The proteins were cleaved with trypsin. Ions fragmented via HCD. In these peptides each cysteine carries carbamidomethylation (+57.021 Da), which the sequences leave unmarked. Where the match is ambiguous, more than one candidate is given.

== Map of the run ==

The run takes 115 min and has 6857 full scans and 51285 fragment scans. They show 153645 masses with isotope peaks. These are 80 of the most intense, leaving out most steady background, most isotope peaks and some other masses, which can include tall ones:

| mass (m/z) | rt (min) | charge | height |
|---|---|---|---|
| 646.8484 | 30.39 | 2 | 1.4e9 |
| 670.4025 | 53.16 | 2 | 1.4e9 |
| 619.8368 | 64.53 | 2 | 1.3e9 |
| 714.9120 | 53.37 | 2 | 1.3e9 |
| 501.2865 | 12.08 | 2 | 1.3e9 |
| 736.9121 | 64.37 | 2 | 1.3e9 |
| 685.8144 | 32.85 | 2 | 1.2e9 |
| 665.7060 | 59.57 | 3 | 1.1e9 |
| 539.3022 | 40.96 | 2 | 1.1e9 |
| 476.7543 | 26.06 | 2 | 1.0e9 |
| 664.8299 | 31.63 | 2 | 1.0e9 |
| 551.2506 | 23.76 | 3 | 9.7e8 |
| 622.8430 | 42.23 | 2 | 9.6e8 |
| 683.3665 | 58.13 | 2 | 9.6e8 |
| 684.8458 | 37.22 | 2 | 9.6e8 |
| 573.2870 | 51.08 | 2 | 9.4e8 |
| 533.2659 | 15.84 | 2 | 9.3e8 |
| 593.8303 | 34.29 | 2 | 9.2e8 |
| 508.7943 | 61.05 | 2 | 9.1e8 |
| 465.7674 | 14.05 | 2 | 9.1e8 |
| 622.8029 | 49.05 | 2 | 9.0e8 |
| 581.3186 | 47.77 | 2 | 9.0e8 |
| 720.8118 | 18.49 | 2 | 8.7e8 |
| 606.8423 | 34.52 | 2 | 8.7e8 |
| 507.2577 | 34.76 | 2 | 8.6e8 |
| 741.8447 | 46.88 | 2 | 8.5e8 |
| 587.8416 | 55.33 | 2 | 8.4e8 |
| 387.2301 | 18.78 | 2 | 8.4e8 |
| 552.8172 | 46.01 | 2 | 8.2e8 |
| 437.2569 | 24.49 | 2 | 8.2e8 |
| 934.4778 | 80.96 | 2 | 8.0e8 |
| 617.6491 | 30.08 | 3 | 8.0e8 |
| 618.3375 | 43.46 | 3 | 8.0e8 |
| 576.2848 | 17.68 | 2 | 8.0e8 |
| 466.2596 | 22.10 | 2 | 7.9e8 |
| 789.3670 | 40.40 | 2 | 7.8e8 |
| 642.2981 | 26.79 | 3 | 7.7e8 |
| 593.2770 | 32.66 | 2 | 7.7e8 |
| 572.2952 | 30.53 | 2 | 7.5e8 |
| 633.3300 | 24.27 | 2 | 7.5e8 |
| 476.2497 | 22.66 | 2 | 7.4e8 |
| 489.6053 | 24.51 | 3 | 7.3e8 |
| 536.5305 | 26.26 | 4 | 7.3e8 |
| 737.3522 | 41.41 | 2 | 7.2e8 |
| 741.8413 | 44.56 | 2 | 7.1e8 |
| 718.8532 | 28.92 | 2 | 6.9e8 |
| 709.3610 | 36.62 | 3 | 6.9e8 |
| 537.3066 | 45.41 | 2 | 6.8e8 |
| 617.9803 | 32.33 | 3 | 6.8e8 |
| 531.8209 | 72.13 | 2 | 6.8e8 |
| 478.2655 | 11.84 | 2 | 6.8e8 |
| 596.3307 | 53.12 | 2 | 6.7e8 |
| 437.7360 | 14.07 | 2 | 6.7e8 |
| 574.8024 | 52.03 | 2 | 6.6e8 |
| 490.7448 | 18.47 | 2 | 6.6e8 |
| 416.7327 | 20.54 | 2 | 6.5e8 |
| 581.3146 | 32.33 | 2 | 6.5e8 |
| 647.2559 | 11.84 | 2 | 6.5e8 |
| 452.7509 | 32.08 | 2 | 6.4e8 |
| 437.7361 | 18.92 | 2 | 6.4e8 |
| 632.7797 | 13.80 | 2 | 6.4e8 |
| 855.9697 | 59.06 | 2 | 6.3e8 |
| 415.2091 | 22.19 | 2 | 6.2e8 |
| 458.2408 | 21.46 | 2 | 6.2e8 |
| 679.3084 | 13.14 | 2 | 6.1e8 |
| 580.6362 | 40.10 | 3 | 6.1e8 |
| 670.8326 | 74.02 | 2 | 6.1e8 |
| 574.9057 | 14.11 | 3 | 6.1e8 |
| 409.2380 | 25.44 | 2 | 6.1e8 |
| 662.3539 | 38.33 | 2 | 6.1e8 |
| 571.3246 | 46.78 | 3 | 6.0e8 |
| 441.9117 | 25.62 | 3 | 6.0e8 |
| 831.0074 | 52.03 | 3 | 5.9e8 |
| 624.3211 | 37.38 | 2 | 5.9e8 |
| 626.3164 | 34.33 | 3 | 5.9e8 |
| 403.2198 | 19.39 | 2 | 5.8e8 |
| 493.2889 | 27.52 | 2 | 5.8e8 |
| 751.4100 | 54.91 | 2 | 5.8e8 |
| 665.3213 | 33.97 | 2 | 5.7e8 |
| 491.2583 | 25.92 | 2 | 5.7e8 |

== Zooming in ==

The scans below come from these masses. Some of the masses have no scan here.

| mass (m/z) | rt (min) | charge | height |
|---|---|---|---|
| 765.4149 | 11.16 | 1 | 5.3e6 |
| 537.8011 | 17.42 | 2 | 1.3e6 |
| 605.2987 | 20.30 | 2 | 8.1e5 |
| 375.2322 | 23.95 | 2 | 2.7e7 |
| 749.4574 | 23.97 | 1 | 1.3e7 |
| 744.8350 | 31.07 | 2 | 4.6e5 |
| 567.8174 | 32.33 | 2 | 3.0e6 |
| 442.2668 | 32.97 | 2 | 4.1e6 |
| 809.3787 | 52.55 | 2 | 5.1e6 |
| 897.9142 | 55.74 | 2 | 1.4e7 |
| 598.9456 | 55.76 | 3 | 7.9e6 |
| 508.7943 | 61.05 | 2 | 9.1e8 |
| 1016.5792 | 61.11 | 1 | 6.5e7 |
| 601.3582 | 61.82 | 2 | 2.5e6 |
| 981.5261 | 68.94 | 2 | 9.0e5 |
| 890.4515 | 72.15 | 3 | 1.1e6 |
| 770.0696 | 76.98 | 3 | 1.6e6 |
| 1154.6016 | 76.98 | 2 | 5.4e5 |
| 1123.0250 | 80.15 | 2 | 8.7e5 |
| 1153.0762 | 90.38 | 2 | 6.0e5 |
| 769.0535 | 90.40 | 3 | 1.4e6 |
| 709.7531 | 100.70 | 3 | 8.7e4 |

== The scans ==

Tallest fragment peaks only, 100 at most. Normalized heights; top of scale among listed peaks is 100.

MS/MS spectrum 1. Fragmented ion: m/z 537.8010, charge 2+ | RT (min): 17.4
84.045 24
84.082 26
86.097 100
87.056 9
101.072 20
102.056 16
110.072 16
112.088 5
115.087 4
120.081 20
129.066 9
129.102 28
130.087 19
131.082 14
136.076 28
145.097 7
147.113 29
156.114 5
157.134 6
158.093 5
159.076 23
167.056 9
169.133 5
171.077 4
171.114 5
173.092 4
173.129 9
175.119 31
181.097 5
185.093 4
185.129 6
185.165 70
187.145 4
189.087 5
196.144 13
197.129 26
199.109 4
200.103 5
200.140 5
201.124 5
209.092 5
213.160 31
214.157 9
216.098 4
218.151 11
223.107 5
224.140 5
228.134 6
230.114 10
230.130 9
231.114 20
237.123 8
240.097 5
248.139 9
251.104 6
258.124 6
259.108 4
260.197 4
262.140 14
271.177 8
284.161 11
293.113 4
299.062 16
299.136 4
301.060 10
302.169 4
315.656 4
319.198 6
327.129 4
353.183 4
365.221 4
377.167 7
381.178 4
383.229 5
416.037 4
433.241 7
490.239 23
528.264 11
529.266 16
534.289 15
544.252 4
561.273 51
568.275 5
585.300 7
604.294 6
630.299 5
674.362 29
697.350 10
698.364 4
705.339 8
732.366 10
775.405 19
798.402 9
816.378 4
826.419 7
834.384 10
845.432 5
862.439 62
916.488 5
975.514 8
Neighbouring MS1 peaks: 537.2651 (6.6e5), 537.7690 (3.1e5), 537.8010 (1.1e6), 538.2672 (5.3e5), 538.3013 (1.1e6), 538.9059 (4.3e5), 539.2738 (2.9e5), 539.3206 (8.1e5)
Assignments:
* 86.097 = immonium L/I
* 87.056 = immonium N
* 112.088 = immonium R-NH3
* 158.093 = y1-NH3
* 175.119 = y1
* 185.165 = a2
* 213.160 = b2
* 284.161 = internal LST-H2O
* 302.169 = internal LST
* 383.229 = b4-H2O
* 490.239 = y5
* 544.252 = y6-NH3
* 561.273 = y6
* 674.362 = y7
* 775.405 = y8
* 862.439 = y9
* 975.514 = y10
Interpretation: VLSTIASNGGR (very high)
Probably co-isolated: QIETNLDDK [z=2] - y1 147.113, y2 262.140, y3 377.167, y5 604.294, y6 705.339, y7 834.384

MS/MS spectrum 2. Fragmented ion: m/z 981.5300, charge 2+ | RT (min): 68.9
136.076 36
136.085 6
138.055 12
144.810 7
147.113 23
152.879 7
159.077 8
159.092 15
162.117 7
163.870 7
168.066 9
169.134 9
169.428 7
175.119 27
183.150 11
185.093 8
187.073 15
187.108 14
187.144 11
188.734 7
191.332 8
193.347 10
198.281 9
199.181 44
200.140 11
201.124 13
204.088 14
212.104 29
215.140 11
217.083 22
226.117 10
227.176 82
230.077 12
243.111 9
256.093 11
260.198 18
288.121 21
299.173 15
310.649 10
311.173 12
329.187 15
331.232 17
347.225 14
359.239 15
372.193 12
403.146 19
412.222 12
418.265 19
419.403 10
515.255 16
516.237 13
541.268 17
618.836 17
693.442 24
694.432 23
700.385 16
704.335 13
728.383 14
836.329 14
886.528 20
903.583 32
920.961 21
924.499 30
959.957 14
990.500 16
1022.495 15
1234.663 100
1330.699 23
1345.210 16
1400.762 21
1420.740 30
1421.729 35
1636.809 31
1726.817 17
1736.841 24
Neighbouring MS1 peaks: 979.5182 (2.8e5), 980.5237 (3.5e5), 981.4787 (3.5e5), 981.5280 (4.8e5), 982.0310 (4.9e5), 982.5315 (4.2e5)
Assignments:
* 136.076 = immonium Y
* 147.113 = y1
* 199.181 = a2
* 227.176 = b2
* 260.198 = y2
* 288.121 = internal TGE
* 311.173 = internal PNV
* 331.232 = y3
* 403.146 = internal DTGE
* 412.222 = internal PNVT
* 418.265 = y4
* 700.385 = a7
* 728.383 = b7
* 924.499 = y8
* 1234.663 = y11
* 1420.740 = y13
* 1636.809 = y15
Interpretation: ILVDTGEPNVTEYISALK (very high)

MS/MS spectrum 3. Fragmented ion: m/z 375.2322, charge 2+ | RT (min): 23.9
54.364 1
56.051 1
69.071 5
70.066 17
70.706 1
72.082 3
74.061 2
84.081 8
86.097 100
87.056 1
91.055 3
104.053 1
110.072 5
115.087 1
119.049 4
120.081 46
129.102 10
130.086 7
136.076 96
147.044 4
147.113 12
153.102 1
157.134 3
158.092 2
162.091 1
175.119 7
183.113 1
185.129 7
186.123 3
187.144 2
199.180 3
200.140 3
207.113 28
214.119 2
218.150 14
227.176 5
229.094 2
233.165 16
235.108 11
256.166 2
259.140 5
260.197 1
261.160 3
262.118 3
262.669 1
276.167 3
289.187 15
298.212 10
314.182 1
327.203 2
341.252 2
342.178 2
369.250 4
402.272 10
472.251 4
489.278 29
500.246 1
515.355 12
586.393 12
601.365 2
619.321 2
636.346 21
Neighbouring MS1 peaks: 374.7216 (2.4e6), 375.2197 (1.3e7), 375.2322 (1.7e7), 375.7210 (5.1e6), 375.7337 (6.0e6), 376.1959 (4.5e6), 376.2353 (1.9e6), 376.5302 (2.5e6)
Assignments:
* 84.081 = immonium K-NH3
* 86.097 = immonium L/I
* 129.102 = y1-H2O
* 130.086 = y1-NH3
* 136.076 = immonium Y
* 147.113 = y1
* 157.134 = internal AI-CO
* 185.129 = internal AI
* 199.180 = internal IL-CO
* 200.140 = y2-H2O
* 207.113 = a2
* 218.150 = y2
* 227.176 = internal IL
* 235.108 = b2
* 256.166 = internal LAA
* 289.187 = y3
* 298.212 = internal AIL
* 369.250 = internal AILA
* 402.272 = y4
* 515.355 = y5
* 586.393 = y6
Interpretation: YAILAAK (very high)

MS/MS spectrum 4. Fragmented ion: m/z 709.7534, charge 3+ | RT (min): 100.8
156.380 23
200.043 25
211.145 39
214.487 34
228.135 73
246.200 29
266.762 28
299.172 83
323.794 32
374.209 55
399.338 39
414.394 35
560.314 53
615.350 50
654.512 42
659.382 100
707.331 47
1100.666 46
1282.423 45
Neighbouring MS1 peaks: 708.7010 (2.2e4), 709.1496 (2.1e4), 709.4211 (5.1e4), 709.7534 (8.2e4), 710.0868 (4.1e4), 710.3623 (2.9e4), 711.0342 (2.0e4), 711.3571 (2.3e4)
Assignments:
* 228.135 = b2
* 299.172 = b3
* 374.209 = internal PLY
* 560.314 = y6
* 615.350 = internal PLYIQ
* 659.382 = y7
Interpretation: LNALPLYIQISQIVGGIASR via the M+1 peak (low)

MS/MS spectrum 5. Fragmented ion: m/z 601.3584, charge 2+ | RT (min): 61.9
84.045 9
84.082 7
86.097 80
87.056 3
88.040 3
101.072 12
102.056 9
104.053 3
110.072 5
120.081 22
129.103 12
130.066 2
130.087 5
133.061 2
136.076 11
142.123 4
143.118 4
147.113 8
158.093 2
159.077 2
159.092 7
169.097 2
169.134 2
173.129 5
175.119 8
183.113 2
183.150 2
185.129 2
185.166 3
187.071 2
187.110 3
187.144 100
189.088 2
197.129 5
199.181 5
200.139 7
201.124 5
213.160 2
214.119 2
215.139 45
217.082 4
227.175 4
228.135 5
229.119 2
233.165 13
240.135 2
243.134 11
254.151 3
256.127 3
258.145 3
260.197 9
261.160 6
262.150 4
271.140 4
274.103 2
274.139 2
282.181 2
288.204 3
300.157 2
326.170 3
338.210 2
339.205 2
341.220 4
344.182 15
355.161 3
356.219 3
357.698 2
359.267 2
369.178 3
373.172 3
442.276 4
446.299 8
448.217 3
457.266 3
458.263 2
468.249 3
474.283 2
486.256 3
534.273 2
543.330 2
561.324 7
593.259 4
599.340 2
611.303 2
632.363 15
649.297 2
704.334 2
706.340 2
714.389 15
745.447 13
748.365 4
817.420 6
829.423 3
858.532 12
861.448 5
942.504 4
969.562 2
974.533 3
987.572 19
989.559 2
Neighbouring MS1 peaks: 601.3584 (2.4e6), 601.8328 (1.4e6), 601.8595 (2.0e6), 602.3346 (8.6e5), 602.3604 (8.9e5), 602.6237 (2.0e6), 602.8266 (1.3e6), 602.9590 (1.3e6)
Assignments:
* 84.045 = immonium E-H2O
* 84.082 = immonium K-NH3
* 86.097 = immonium L/I
* 88.040 = immonium D
* 102.056 = immonium E
* 129.103 = y1-H2O
* 130.087 = y1-NH3
* 147.113 = y1
* 159.077 = internal AD-CO
* 169.097 = internal SV-H2O
* 185.129 = internal LA
* 185.166 = internal VL-CO
* 187.071 = internal AD
* 187.110 = internal SV
* 187.144 = a2
* 197.129 = b2-H2O
* 199.181 = internal LL-CO
* 213.160 = internal VL
* 215.139 = b2
* 227.175 = internal LL
* 243.134 = internal LE
* 260.197 = y2
* 274.103 = internal ADS
* 300.157 = internal LAD
* 326.170 = b3-H2O
* 338.210 = internal LEL-H2O
* 344.182 = b3
* 356.219 = internal LEL
* 359.267 = y3
* 373.172 = internal ADSV
* 446.299 = y4
* 457.266 = b4
* 561.324 = y5
* 632.363 = y6
* 745.447 = y7
* 858.532 = y8
* 969.562 = y9-H2O
* 987.572 = y9
Interpretation: TLELLADSVLK (very high)

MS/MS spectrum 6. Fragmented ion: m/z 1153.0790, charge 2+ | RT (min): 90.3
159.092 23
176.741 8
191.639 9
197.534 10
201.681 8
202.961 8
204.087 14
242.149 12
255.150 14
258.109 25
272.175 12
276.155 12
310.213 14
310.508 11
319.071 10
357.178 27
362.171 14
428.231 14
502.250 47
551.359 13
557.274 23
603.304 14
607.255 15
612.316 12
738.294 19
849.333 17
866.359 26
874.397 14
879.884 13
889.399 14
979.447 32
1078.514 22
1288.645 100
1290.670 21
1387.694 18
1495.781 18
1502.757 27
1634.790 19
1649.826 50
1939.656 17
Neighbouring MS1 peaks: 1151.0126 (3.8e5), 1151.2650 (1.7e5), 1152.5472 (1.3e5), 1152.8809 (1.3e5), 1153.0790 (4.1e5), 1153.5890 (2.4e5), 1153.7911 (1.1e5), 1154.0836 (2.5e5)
Assignments:
* 159.092 = immonium W
* 242.149 = internal LQ
* 258.109 = internal QE
* 272.175 = a2
* 276.155 = y2
* 310.213 = internal VPL
* 357.178 = internal QEV
* 362.171 = internal VFD
* 428.231 = b3
* 551.359 = internal PLVIQ
* 557.274 = b4
* 607.255 = y5
* 738.294 = y6
* 849.333 = y7-NH3
* 866.359 = y7
* 979.447 = y8
* 1078.514 = y9
* 1288.645 = y11
* 1387.694 = y12
* 1502.757 = y13
* 1649.826 = y14
Interpretation: WLQEVFDVPLVIQMTDDEK (very high)

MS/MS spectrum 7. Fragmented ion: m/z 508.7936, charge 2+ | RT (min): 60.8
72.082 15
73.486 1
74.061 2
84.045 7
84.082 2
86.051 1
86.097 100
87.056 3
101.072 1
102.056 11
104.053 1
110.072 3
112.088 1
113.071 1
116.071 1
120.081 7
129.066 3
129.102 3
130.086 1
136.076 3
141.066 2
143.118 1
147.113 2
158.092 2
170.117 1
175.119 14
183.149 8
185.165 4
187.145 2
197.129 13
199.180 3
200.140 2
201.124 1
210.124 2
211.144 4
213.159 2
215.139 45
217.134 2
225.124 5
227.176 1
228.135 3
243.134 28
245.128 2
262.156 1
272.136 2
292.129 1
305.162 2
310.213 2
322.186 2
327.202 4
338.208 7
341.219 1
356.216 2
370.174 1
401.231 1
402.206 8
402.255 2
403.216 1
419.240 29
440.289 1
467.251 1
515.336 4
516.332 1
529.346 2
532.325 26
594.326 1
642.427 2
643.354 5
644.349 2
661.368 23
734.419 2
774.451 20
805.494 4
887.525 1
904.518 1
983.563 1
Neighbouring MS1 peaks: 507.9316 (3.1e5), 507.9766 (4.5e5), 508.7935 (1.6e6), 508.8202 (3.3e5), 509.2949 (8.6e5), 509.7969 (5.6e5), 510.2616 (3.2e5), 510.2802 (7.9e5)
Assignments:
* 84.045 = immonium E-H2O
* 86.097 = immonium L/I
* 102.056 = a1
* 112.088 = immonium R-NH3
* 120.081 = immonium F
* 158.092 = y1-NH3
* 175.119 = y1
* 183.149 = internal LP-CO
* 199.180 = internal LL-CO
* 211.144 = internal LP
* 215.139 = a2
* 217.134 = internal PF-CO
* 225.124 = b2-H2O
* 227.176 = internal LL
* 243.134 = b2
* 245.128 = internal PF
* 305.162 = y2-NH3
* 322.186 = y2
* 338.208 = b3-H2O
* 356.216 = b3
* 401.231 = y3-H2O
* 419.240 = y3
* 467.251 = b4-H2O
* 532.325 = y4
* 643.354 = y5-H2O
* 661.368 = y5
* 774.451 = y6
Interpretation: ELLELPFR (very high)

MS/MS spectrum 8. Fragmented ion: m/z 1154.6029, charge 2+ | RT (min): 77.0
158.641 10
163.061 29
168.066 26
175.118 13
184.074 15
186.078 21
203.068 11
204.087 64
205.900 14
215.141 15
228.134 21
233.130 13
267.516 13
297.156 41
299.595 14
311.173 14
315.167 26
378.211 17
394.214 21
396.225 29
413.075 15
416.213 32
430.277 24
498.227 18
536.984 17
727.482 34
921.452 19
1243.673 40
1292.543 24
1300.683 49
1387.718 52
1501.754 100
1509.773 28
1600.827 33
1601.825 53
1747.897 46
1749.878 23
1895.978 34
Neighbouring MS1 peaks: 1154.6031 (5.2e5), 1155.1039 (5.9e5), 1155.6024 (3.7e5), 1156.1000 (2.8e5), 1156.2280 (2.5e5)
Assignments:
* 175.118 = y1
* 228.134 = b2
* 297.156 = b3-H2O
* 315.167 = b3
* 394.214 = internal VFF
* 396.225 = b4-H2O
* 430.277 = y4
* 727.482 = y7
* 1243.673 = y12
* 1300.683 = y13
* 1387.718 = y14
* 1501.754 = y15
* 1600.827 = y16
* 1601.825 = y16 iso1
* 1747.897 = y17
Interpretation: LNSVFFVNSGSEANDLALALAR (very high)

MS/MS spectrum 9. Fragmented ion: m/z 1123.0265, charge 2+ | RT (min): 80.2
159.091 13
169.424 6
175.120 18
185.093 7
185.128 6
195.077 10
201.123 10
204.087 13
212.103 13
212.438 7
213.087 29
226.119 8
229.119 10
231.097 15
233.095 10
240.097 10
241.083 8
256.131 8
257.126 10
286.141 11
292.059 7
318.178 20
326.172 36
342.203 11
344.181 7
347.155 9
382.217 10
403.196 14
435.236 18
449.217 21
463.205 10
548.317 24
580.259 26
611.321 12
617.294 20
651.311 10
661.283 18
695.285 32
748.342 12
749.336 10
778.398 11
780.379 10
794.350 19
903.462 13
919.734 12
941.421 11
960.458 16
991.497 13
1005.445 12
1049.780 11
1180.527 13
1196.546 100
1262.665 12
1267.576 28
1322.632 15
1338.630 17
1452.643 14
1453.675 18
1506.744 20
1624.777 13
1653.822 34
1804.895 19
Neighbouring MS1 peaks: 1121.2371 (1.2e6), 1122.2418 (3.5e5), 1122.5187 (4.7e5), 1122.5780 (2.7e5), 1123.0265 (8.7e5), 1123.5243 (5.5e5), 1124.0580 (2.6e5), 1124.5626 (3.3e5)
Assignments:
* 185.093 = internal PS
* 213.087 = b2-H2O
* 231.097 = b2
* 256.131 = internal APS
* 257.126 = internal NAA
* 286.141 = internal DGL
* 318.178 = y3
* 326.172 = b3-H2O
* 344.181 = b3
* 403.196 = internal PSAF
* 449.217 = y4
* 580.259 = y5
* 617.294 = internal PSAFVD
* 661.283 = b6-H2O
* 695.285 = y6
* 794.350 = y7
* 941.421 = y8
* 1196.546 = y11
* 1267.576 = y12
* 1338.630 = y13
* 1452.643 = y14
Interpretation: ETIYDGLNAAPSAFVDMMNGK via the M+1 peak (very high)

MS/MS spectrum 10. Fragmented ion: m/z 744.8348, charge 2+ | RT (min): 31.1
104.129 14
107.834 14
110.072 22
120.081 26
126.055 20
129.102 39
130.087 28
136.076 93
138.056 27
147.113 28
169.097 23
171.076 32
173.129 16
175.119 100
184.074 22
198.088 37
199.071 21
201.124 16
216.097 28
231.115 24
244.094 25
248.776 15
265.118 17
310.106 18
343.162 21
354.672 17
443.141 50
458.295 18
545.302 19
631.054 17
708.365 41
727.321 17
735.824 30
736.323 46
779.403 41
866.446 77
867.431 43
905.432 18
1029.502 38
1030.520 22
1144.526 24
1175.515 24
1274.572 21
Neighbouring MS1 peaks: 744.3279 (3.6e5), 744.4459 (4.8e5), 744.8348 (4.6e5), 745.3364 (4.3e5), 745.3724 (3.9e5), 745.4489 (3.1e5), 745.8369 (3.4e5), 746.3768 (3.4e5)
Assignments:
* 136.076 = immonium Y
* 175.119 = y1
* 198.088 = b2-H2O
* 199.071 = b2-NH3
* 216.097 = b2
* 443.141 = b4-NH3
* 545.302 = y4
* 708.365 = y5
* 735.824 = prec-H2O^2
* 736.323 = prec-NH3^2
* 779.403 = y6
* 866.446 = y7
* 1029.502 = y8
* 1144.526 = y9
Interpretation: QSEDYSAYQIER (very high)

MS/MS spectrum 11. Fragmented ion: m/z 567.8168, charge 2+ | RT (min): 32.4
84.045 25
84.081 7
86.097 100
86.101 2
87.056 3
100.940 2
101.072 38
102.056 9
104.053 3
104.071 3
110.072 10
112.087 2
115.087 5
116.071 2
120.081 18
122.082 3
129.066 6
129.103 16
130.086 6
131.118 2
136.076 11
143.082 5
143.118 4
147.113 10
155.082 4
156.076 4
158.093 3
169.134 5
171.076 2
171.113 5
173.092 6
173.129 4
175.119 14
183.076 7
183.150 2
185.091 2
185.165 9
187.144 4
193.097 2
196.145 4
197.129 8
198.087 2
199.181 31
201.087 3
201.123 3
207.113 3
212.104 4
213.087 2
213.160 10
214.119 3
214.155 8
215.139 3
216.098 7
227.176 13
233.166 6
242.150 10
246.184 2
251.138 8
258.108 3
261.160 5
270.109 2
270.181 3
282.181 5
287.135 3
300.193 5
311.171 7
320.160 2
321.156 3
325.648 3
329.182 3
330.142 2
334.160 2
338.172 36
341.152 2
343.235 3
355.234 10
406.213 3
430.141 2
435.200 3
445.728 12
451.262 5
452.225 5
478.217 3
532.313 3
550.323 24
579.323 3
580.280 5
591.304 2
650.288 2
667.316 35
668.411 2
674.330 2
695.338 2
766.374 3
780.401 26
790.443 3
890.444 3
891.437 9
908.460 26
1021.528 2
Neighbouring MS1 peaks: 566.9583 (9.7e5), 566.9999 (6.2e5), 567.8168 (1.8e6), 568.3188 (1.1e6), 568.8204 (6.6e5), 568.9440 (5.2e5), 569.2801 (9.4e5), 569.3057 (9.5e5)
Assignments:
* 84.045 = immonium Q-NH3
* 86.097 = immonium L/I
* 87.056 = immonium N
* 101.072 = immonium Q
* 112.087 = immonium R-NH3
* 136.076 = immonium Y
* 158.093 = y1-NH3
* 173.129 = internal IS-CO
* 175.119 = y1
* 198.087 = internal SQ-H2O
* 199.181 = a2
* 201.123 = internal IS
* 214.155 = internal LQ-CO
* 216.098 = internal SQ
* 227.176 = b2
* 242.150 = internal LQ
* 311.171 = internal QIS-H2O
* 321.156 = y2-NH3
* 325.648 = y5-NH3^2
* 329.182 = internal QIS
* 330.142 = internal SQN
* 334.160 = y5^2
* 355.234 = b3
* 435.200 = y3-NH3
* 445.728 = y7-H2O^2
* 452.225 = y3
* 580.280 = y4
* 650.288 = y5-NH3
* 667.316 = y5
* 780.401 = y6
* 890.444 = y7-H2O
* 891.437 = y7-NH3
* 908.460 = y7
Interpretation: LLQISQNYR (very high)

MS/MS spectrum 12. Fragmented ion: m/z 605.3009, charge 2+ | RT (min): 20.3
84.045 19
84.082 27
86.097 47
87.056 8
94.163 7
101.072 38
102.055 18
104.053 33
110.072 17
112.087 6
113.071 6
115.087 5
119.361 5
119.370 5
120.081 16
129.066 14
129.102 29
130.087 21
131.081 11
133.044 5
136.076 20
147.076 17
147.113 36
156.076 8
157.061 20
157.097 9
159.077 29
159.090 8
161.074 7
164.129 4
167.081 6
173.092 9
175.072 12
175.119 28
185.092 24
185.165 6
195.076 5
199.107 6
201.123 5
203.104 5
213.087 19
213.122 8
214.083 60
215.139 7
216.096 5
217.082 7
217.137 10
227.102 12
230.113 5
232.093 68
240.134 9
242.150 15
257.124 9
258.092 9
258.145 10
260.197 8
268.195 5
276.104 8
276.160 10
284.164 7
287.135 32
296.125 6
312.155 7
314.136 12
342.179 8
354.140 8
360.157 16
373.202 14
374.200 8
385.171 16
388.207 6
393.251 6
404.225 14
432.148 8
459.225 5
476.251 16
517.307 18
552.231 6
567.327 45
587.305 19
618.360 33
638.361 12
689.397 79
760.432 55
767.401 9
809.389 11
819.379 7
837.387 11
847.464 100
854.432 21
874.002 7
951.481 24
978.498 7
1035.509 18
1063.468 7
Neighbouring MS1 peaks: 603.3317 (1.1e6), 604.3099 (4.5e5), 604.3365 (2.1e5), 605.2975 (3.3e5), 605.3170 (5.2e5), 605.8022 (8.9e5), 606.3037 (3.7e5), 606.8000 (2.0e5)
Assignments:
* 84.045 = immonium Q-NH3
* 86.097 = immonium L/I
* 101.072 = immonium Q
* 104.053 = immonium M
* 112.087 = immonium R-NH3
* 147.076 = a2
* 157.061 = b2-H2O
* 175.072 = b2
* 175.119 = y1
* 214.083 = b3-H2O
* 230.113 = internal SAA
* 232.093 = b3
* 258.092 = internal SGM-H2O
* 276.104 = internal SGM
* 404.225 = y3
* 517.307 = y4
* 618.360 = y5
* 689.397 = y6
* 760.432 = y7
* 847.464 = y8
* 978.498 = y9
Interpretation: SSGMSAATLQTR (very high)

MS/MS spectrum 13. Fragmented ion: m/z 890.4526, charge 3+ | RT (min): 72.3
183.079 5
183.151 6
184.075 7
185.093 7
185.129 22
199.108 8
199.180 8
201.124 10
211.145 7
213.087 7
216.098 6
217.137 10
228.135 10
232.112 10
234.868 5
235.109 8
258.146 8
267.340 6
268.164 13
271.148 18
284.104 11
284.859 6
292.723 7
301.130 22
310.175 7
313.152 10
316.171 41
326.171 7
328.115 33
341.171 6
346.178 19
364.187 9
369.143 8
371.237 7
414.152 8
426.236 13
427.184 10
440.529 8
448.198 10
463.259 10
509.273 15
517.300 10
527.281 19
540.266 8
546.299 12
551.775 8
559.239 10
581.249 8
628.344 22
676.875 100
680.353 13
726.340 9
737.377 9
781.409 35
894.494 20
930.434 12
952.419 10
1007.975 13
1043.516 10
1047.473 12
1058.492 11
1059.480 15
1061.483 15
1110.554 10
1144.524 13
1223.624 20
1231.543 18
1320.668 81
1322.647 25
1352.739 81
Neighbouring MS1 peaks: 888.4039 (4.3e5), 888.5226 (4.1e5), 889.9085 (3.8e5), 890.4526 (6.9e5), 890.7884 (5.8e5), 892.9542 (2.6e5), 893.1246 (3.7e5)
Assignments:
* 201.124 = b2
* 313.152 = internal PTN
* 328.115 = internal PDD
* 346.178 = b3-H2O
* 364.187 = b3
* 426.236 = internal PTNL
* 427.184 = internal VPDD
* 463.259 = b4
* 517.300 = y4
* 527.281 = internal PTNLT
* 540.266 = internal PDDVL
* 781.409 = y6
* 894.494 = y7
* 1223.624 = y10
* 1320.668 = y11
Interpretation: LSYVTPTNLTCVPDDVLTYEQIK (high)

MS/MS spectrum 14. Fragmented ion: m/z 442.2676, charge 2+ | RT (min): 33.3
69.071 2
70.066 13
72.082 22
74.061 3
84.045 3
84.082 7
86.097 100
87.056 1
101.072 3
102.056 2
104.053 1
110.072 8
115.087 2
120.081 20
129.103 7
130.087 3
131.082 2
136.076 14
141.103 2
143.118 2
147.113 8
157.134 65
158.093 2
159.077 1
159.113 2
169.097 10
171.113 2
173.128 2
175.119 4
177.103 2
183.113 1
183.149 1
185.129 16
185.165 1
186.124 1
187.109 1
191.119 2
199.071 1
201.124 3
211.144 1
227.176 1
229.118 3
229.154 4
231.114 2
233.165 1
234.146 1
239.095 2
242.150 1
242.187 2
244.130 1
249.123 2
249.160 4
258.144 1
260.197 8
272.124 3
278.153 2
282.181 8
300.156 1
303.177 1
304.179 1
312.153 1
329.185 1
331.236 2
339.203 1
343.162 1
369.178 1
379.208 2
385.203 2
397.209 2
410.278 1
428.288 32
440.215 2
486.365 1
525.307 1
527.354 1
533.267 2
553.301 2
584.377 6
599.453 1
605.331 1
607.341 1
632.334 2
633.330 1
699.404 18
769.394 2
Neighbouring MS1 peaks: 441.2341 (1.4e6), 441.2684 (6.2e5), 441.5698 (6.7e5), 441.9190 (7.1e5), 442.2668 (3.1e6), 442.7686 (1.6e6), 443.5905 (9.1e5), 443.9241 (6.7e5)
Assignments:
* 70.066 = immonium P
* 72.082 = immonium V
* 84.082 = immonium K-NH3
* 86.097 = immonium L/I
* 129.103 = y1-H2O
* 130.087 = y1-NH3
* 141.103 = internal PA-CO
* 147.113 = y1
* 157.134 = a2
* 169.097 = internal PA
* 185.129 = b2
* 201.124 = internal LD-CO
* 229.118 = internal LD
* 242.187 = y2-H2O
* 260.197 = y2
* 272.124 = internal DGV
* 282.181 = internal PAL
* 300.156 = b3
* 331.236 = y3
* 369.178 = internal DGVP
* 410.278 = y4-H2O
* 428.288 = y4
* 525.307 = a6
* 527.354 = y5
* 553.301 = b6
* 584.377 = y6
* 699.404 = y7
Interpretation: ALDGVPALK (very high)

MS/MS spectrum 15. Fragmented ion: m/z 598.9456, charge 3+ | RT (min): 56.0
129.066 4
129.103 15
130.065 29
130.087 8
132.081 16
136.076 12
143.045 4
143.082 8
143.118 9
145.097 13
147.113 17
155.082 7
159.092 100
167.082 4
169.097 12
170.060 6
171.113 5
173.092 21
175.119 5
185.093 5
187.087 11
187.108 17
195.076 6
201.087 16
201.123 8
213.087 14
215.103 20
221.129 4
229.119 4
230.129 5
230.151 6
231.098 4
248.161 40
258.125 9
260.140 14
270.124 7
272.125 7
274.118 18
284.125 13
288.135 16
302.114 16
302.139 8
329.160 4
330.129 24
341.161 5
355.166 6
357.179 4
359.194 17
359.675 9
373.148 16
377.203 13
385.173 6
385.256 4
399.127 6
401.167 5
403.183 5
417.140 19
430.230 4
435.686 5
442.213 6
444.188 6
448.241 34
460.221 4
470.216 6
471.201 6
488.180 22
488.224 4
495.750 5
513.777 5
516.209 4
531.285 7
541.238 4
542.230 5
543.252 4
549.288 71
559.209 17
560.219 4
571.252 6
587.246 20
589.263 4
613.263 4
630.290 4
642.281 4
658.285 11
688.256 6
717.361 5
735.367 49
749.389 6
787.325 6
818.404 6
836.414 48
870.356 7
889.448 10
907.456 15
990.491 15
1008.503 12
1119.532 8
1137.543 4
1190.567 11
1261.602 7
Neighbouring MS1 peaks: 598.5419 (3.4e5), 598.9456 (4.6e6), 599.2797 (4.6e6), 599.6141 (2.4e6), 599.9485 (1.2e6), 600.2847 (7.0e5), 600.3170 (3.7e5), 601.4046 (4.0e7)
Assignments:
* 129.103 = y1-H2O
* 130.087 = y1-NH3
* 143.082 = internal AA
* 145.097 = internal TA-CO
* 147.113 = y1
* 155.082 = internal TA-H2O
* 159.092 = immonium W
* 173.092 = internal TA
* 187.108 = a2
* 201.087 = internal AE
* 213.087 = internal ET-H2O
* 215.103 = b2
* 230.129 = internal WA-CO
* 230.151 = y2-H2O
* 231.098 = internal ET
* 248.161 = y2
* 258.125 = internal WA
* 260.140 = internal TW-CO
* 270.124 = internal TW-H2O
* 272.125 = internal AAE
* 274.118 = internal DW-CO
* 288.135 = internal TW
* 302.114 = internal DW
* 329.160 = internal WAA
* 330.129 = b3
* 359.194 = y3-H2O
* 359.675 = y6-NH3^2
* 373.148 = internal DWA
* 377.203 = y3
* 403.183 = internal ETAT
* 417.140 = internal DDW
* 430.230 = y4-H2O
* 444.188 = internal DWAA
* 448.241 = y4
* 460.221 = internal TATW
* 488.180 = internal DDWA
* 495.750 = y9-H2O^2
* 516.209 = b4
* 549.288 = y5
* 587.246 = b5
* 630.290 = a6
* 658.285 = b6
* 717.361 = y6-H2O
* 735.367 = y6
* 787.325 = b7
* 818.404 = y7-H2O
* 836.414 = y7
* 870.356 = b8-H2O
* 889.448 = y8-H2O
* 907.456 = y8
* 990.491 = y9-H2O
* 1008.503 = y9
* 1119.532 = y10-H2O
* 1137.543 = y10
* 1190.567 = y11-H2O
* 1261.602 = y12-H2O
Interpretation: VDDWAAETATWTAETK (very high)

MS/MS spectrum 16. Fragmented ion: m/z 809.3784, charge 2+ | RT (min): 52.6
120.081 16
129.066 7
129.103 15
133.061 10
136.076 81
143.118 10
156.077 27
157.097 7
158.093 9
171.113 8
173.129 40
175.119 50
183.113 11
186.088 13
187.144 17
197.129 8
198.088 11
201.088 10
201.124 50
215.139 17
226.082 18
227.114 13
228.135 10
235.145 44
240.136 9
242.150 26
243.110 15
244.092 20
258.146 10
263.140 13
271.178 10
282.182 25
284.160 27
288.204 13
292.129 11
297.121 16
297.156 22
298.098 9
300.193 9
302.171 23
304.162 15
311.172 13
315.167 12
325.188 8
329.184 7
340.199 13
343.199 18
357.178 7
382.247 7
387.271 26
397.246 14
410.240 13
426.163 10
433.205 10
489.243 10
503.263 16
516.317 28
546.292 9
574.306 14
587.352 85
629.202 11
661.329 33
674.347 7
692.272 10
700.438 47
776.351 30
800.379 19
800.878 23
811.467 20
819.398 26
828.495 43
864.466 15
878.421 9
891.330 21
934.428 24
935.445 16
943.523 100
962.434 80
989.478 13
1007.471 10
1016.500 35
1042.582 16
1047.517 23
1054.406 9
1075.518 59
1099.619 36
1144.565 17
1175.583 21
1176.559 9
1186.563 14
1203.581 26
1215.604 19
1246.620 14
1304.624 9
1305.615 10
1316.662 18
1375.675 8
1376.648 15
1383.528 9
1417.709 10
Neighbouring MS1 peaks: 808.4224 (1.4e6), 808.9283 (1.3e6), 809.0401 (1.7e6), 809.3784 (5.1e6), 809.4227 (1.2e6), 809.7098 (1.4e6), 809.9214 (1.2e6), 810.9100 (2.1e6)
Assignments:
* 158.093 = y1-NH3
* 175.119 = y1
* 226.082 = b2-NH3
* 243.110 = b2
* 297.121 = b3-NH3
* 304.162 = y2
* 426.163 = b4-NH3
* 433.205 = y3
* 546.292 = y4
* 800.379 = prec-H2O^2
* 800.878 = prec-NH3^2
* 819.398 = y6
* 934.428 = y7
* 1047.517 = y8
* 1175.583 = y9
* 1304.624 = y10
* 1375.675 = y11
Interpretation: QNAEQLDSWLEER (very high)
Probably co-isolated: TVTLQIWDTAGQER [z=2] - b2 201.124, b3 302.171, y4 489.243, y6 661.329, y7 776.351, y8 962.434, y9 1075.518, y10 1203.581, y11 1316.662, y12 1417.709

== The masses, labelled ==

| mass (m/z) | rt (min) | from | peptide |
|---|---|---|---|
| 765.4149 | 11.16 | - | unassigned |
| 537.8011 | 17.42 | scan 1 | VLSTIASNGGR |
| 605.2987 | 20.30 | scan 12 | SSGMSAATLQTR |
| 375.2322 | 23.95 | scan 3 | YAILAAK |
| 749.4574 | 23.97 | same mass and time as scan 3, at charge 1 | YAILAAK |
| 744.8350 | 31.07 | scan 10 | QSEDYSAYQIER |
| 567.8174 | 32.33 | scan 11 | LLQISQNYR |
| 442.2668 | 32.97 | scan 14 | ALDGVPALK |
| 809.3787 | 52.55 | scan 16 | QNAEQLDSWLEER |
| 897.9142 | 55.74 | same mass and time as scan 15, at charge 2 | VDDWAAETATWTAETK |
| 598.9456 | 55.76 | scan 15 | VDDWAAETATWTAETK |
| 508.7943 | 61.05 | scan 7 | ELLELPFR |
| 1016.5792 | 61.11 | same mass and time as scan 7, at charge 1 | ELLELPFR |
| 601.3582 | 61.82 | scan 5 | TLELLADSVLK |
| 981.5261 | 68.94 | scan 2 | ILVDTGEPNVTEYISALK |
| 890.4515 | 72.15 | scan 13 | LSYVTPTNLTCVPDDVLTYEQIK |
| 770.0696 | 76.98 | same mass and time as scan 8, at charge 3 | LNSVFFVNSGSEANDLALALAR |
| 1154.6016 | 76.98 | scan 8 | LNSVFFVNSGSEANDLALALAR |
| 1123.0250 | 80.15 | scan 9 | ETIYDGLNAAPSAFVDMMNGK via the M+1 peak |
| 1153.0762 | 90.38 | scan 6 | WLQEVFDVPLVIQMTDDEK |
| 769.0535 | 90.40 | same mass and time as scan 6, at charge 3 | WLQEVFDVPLVIQMTDDEK |
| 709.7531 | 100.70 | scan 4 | LNALPLYIQISQIVGGIASR via the M+1 peak (uncertain) |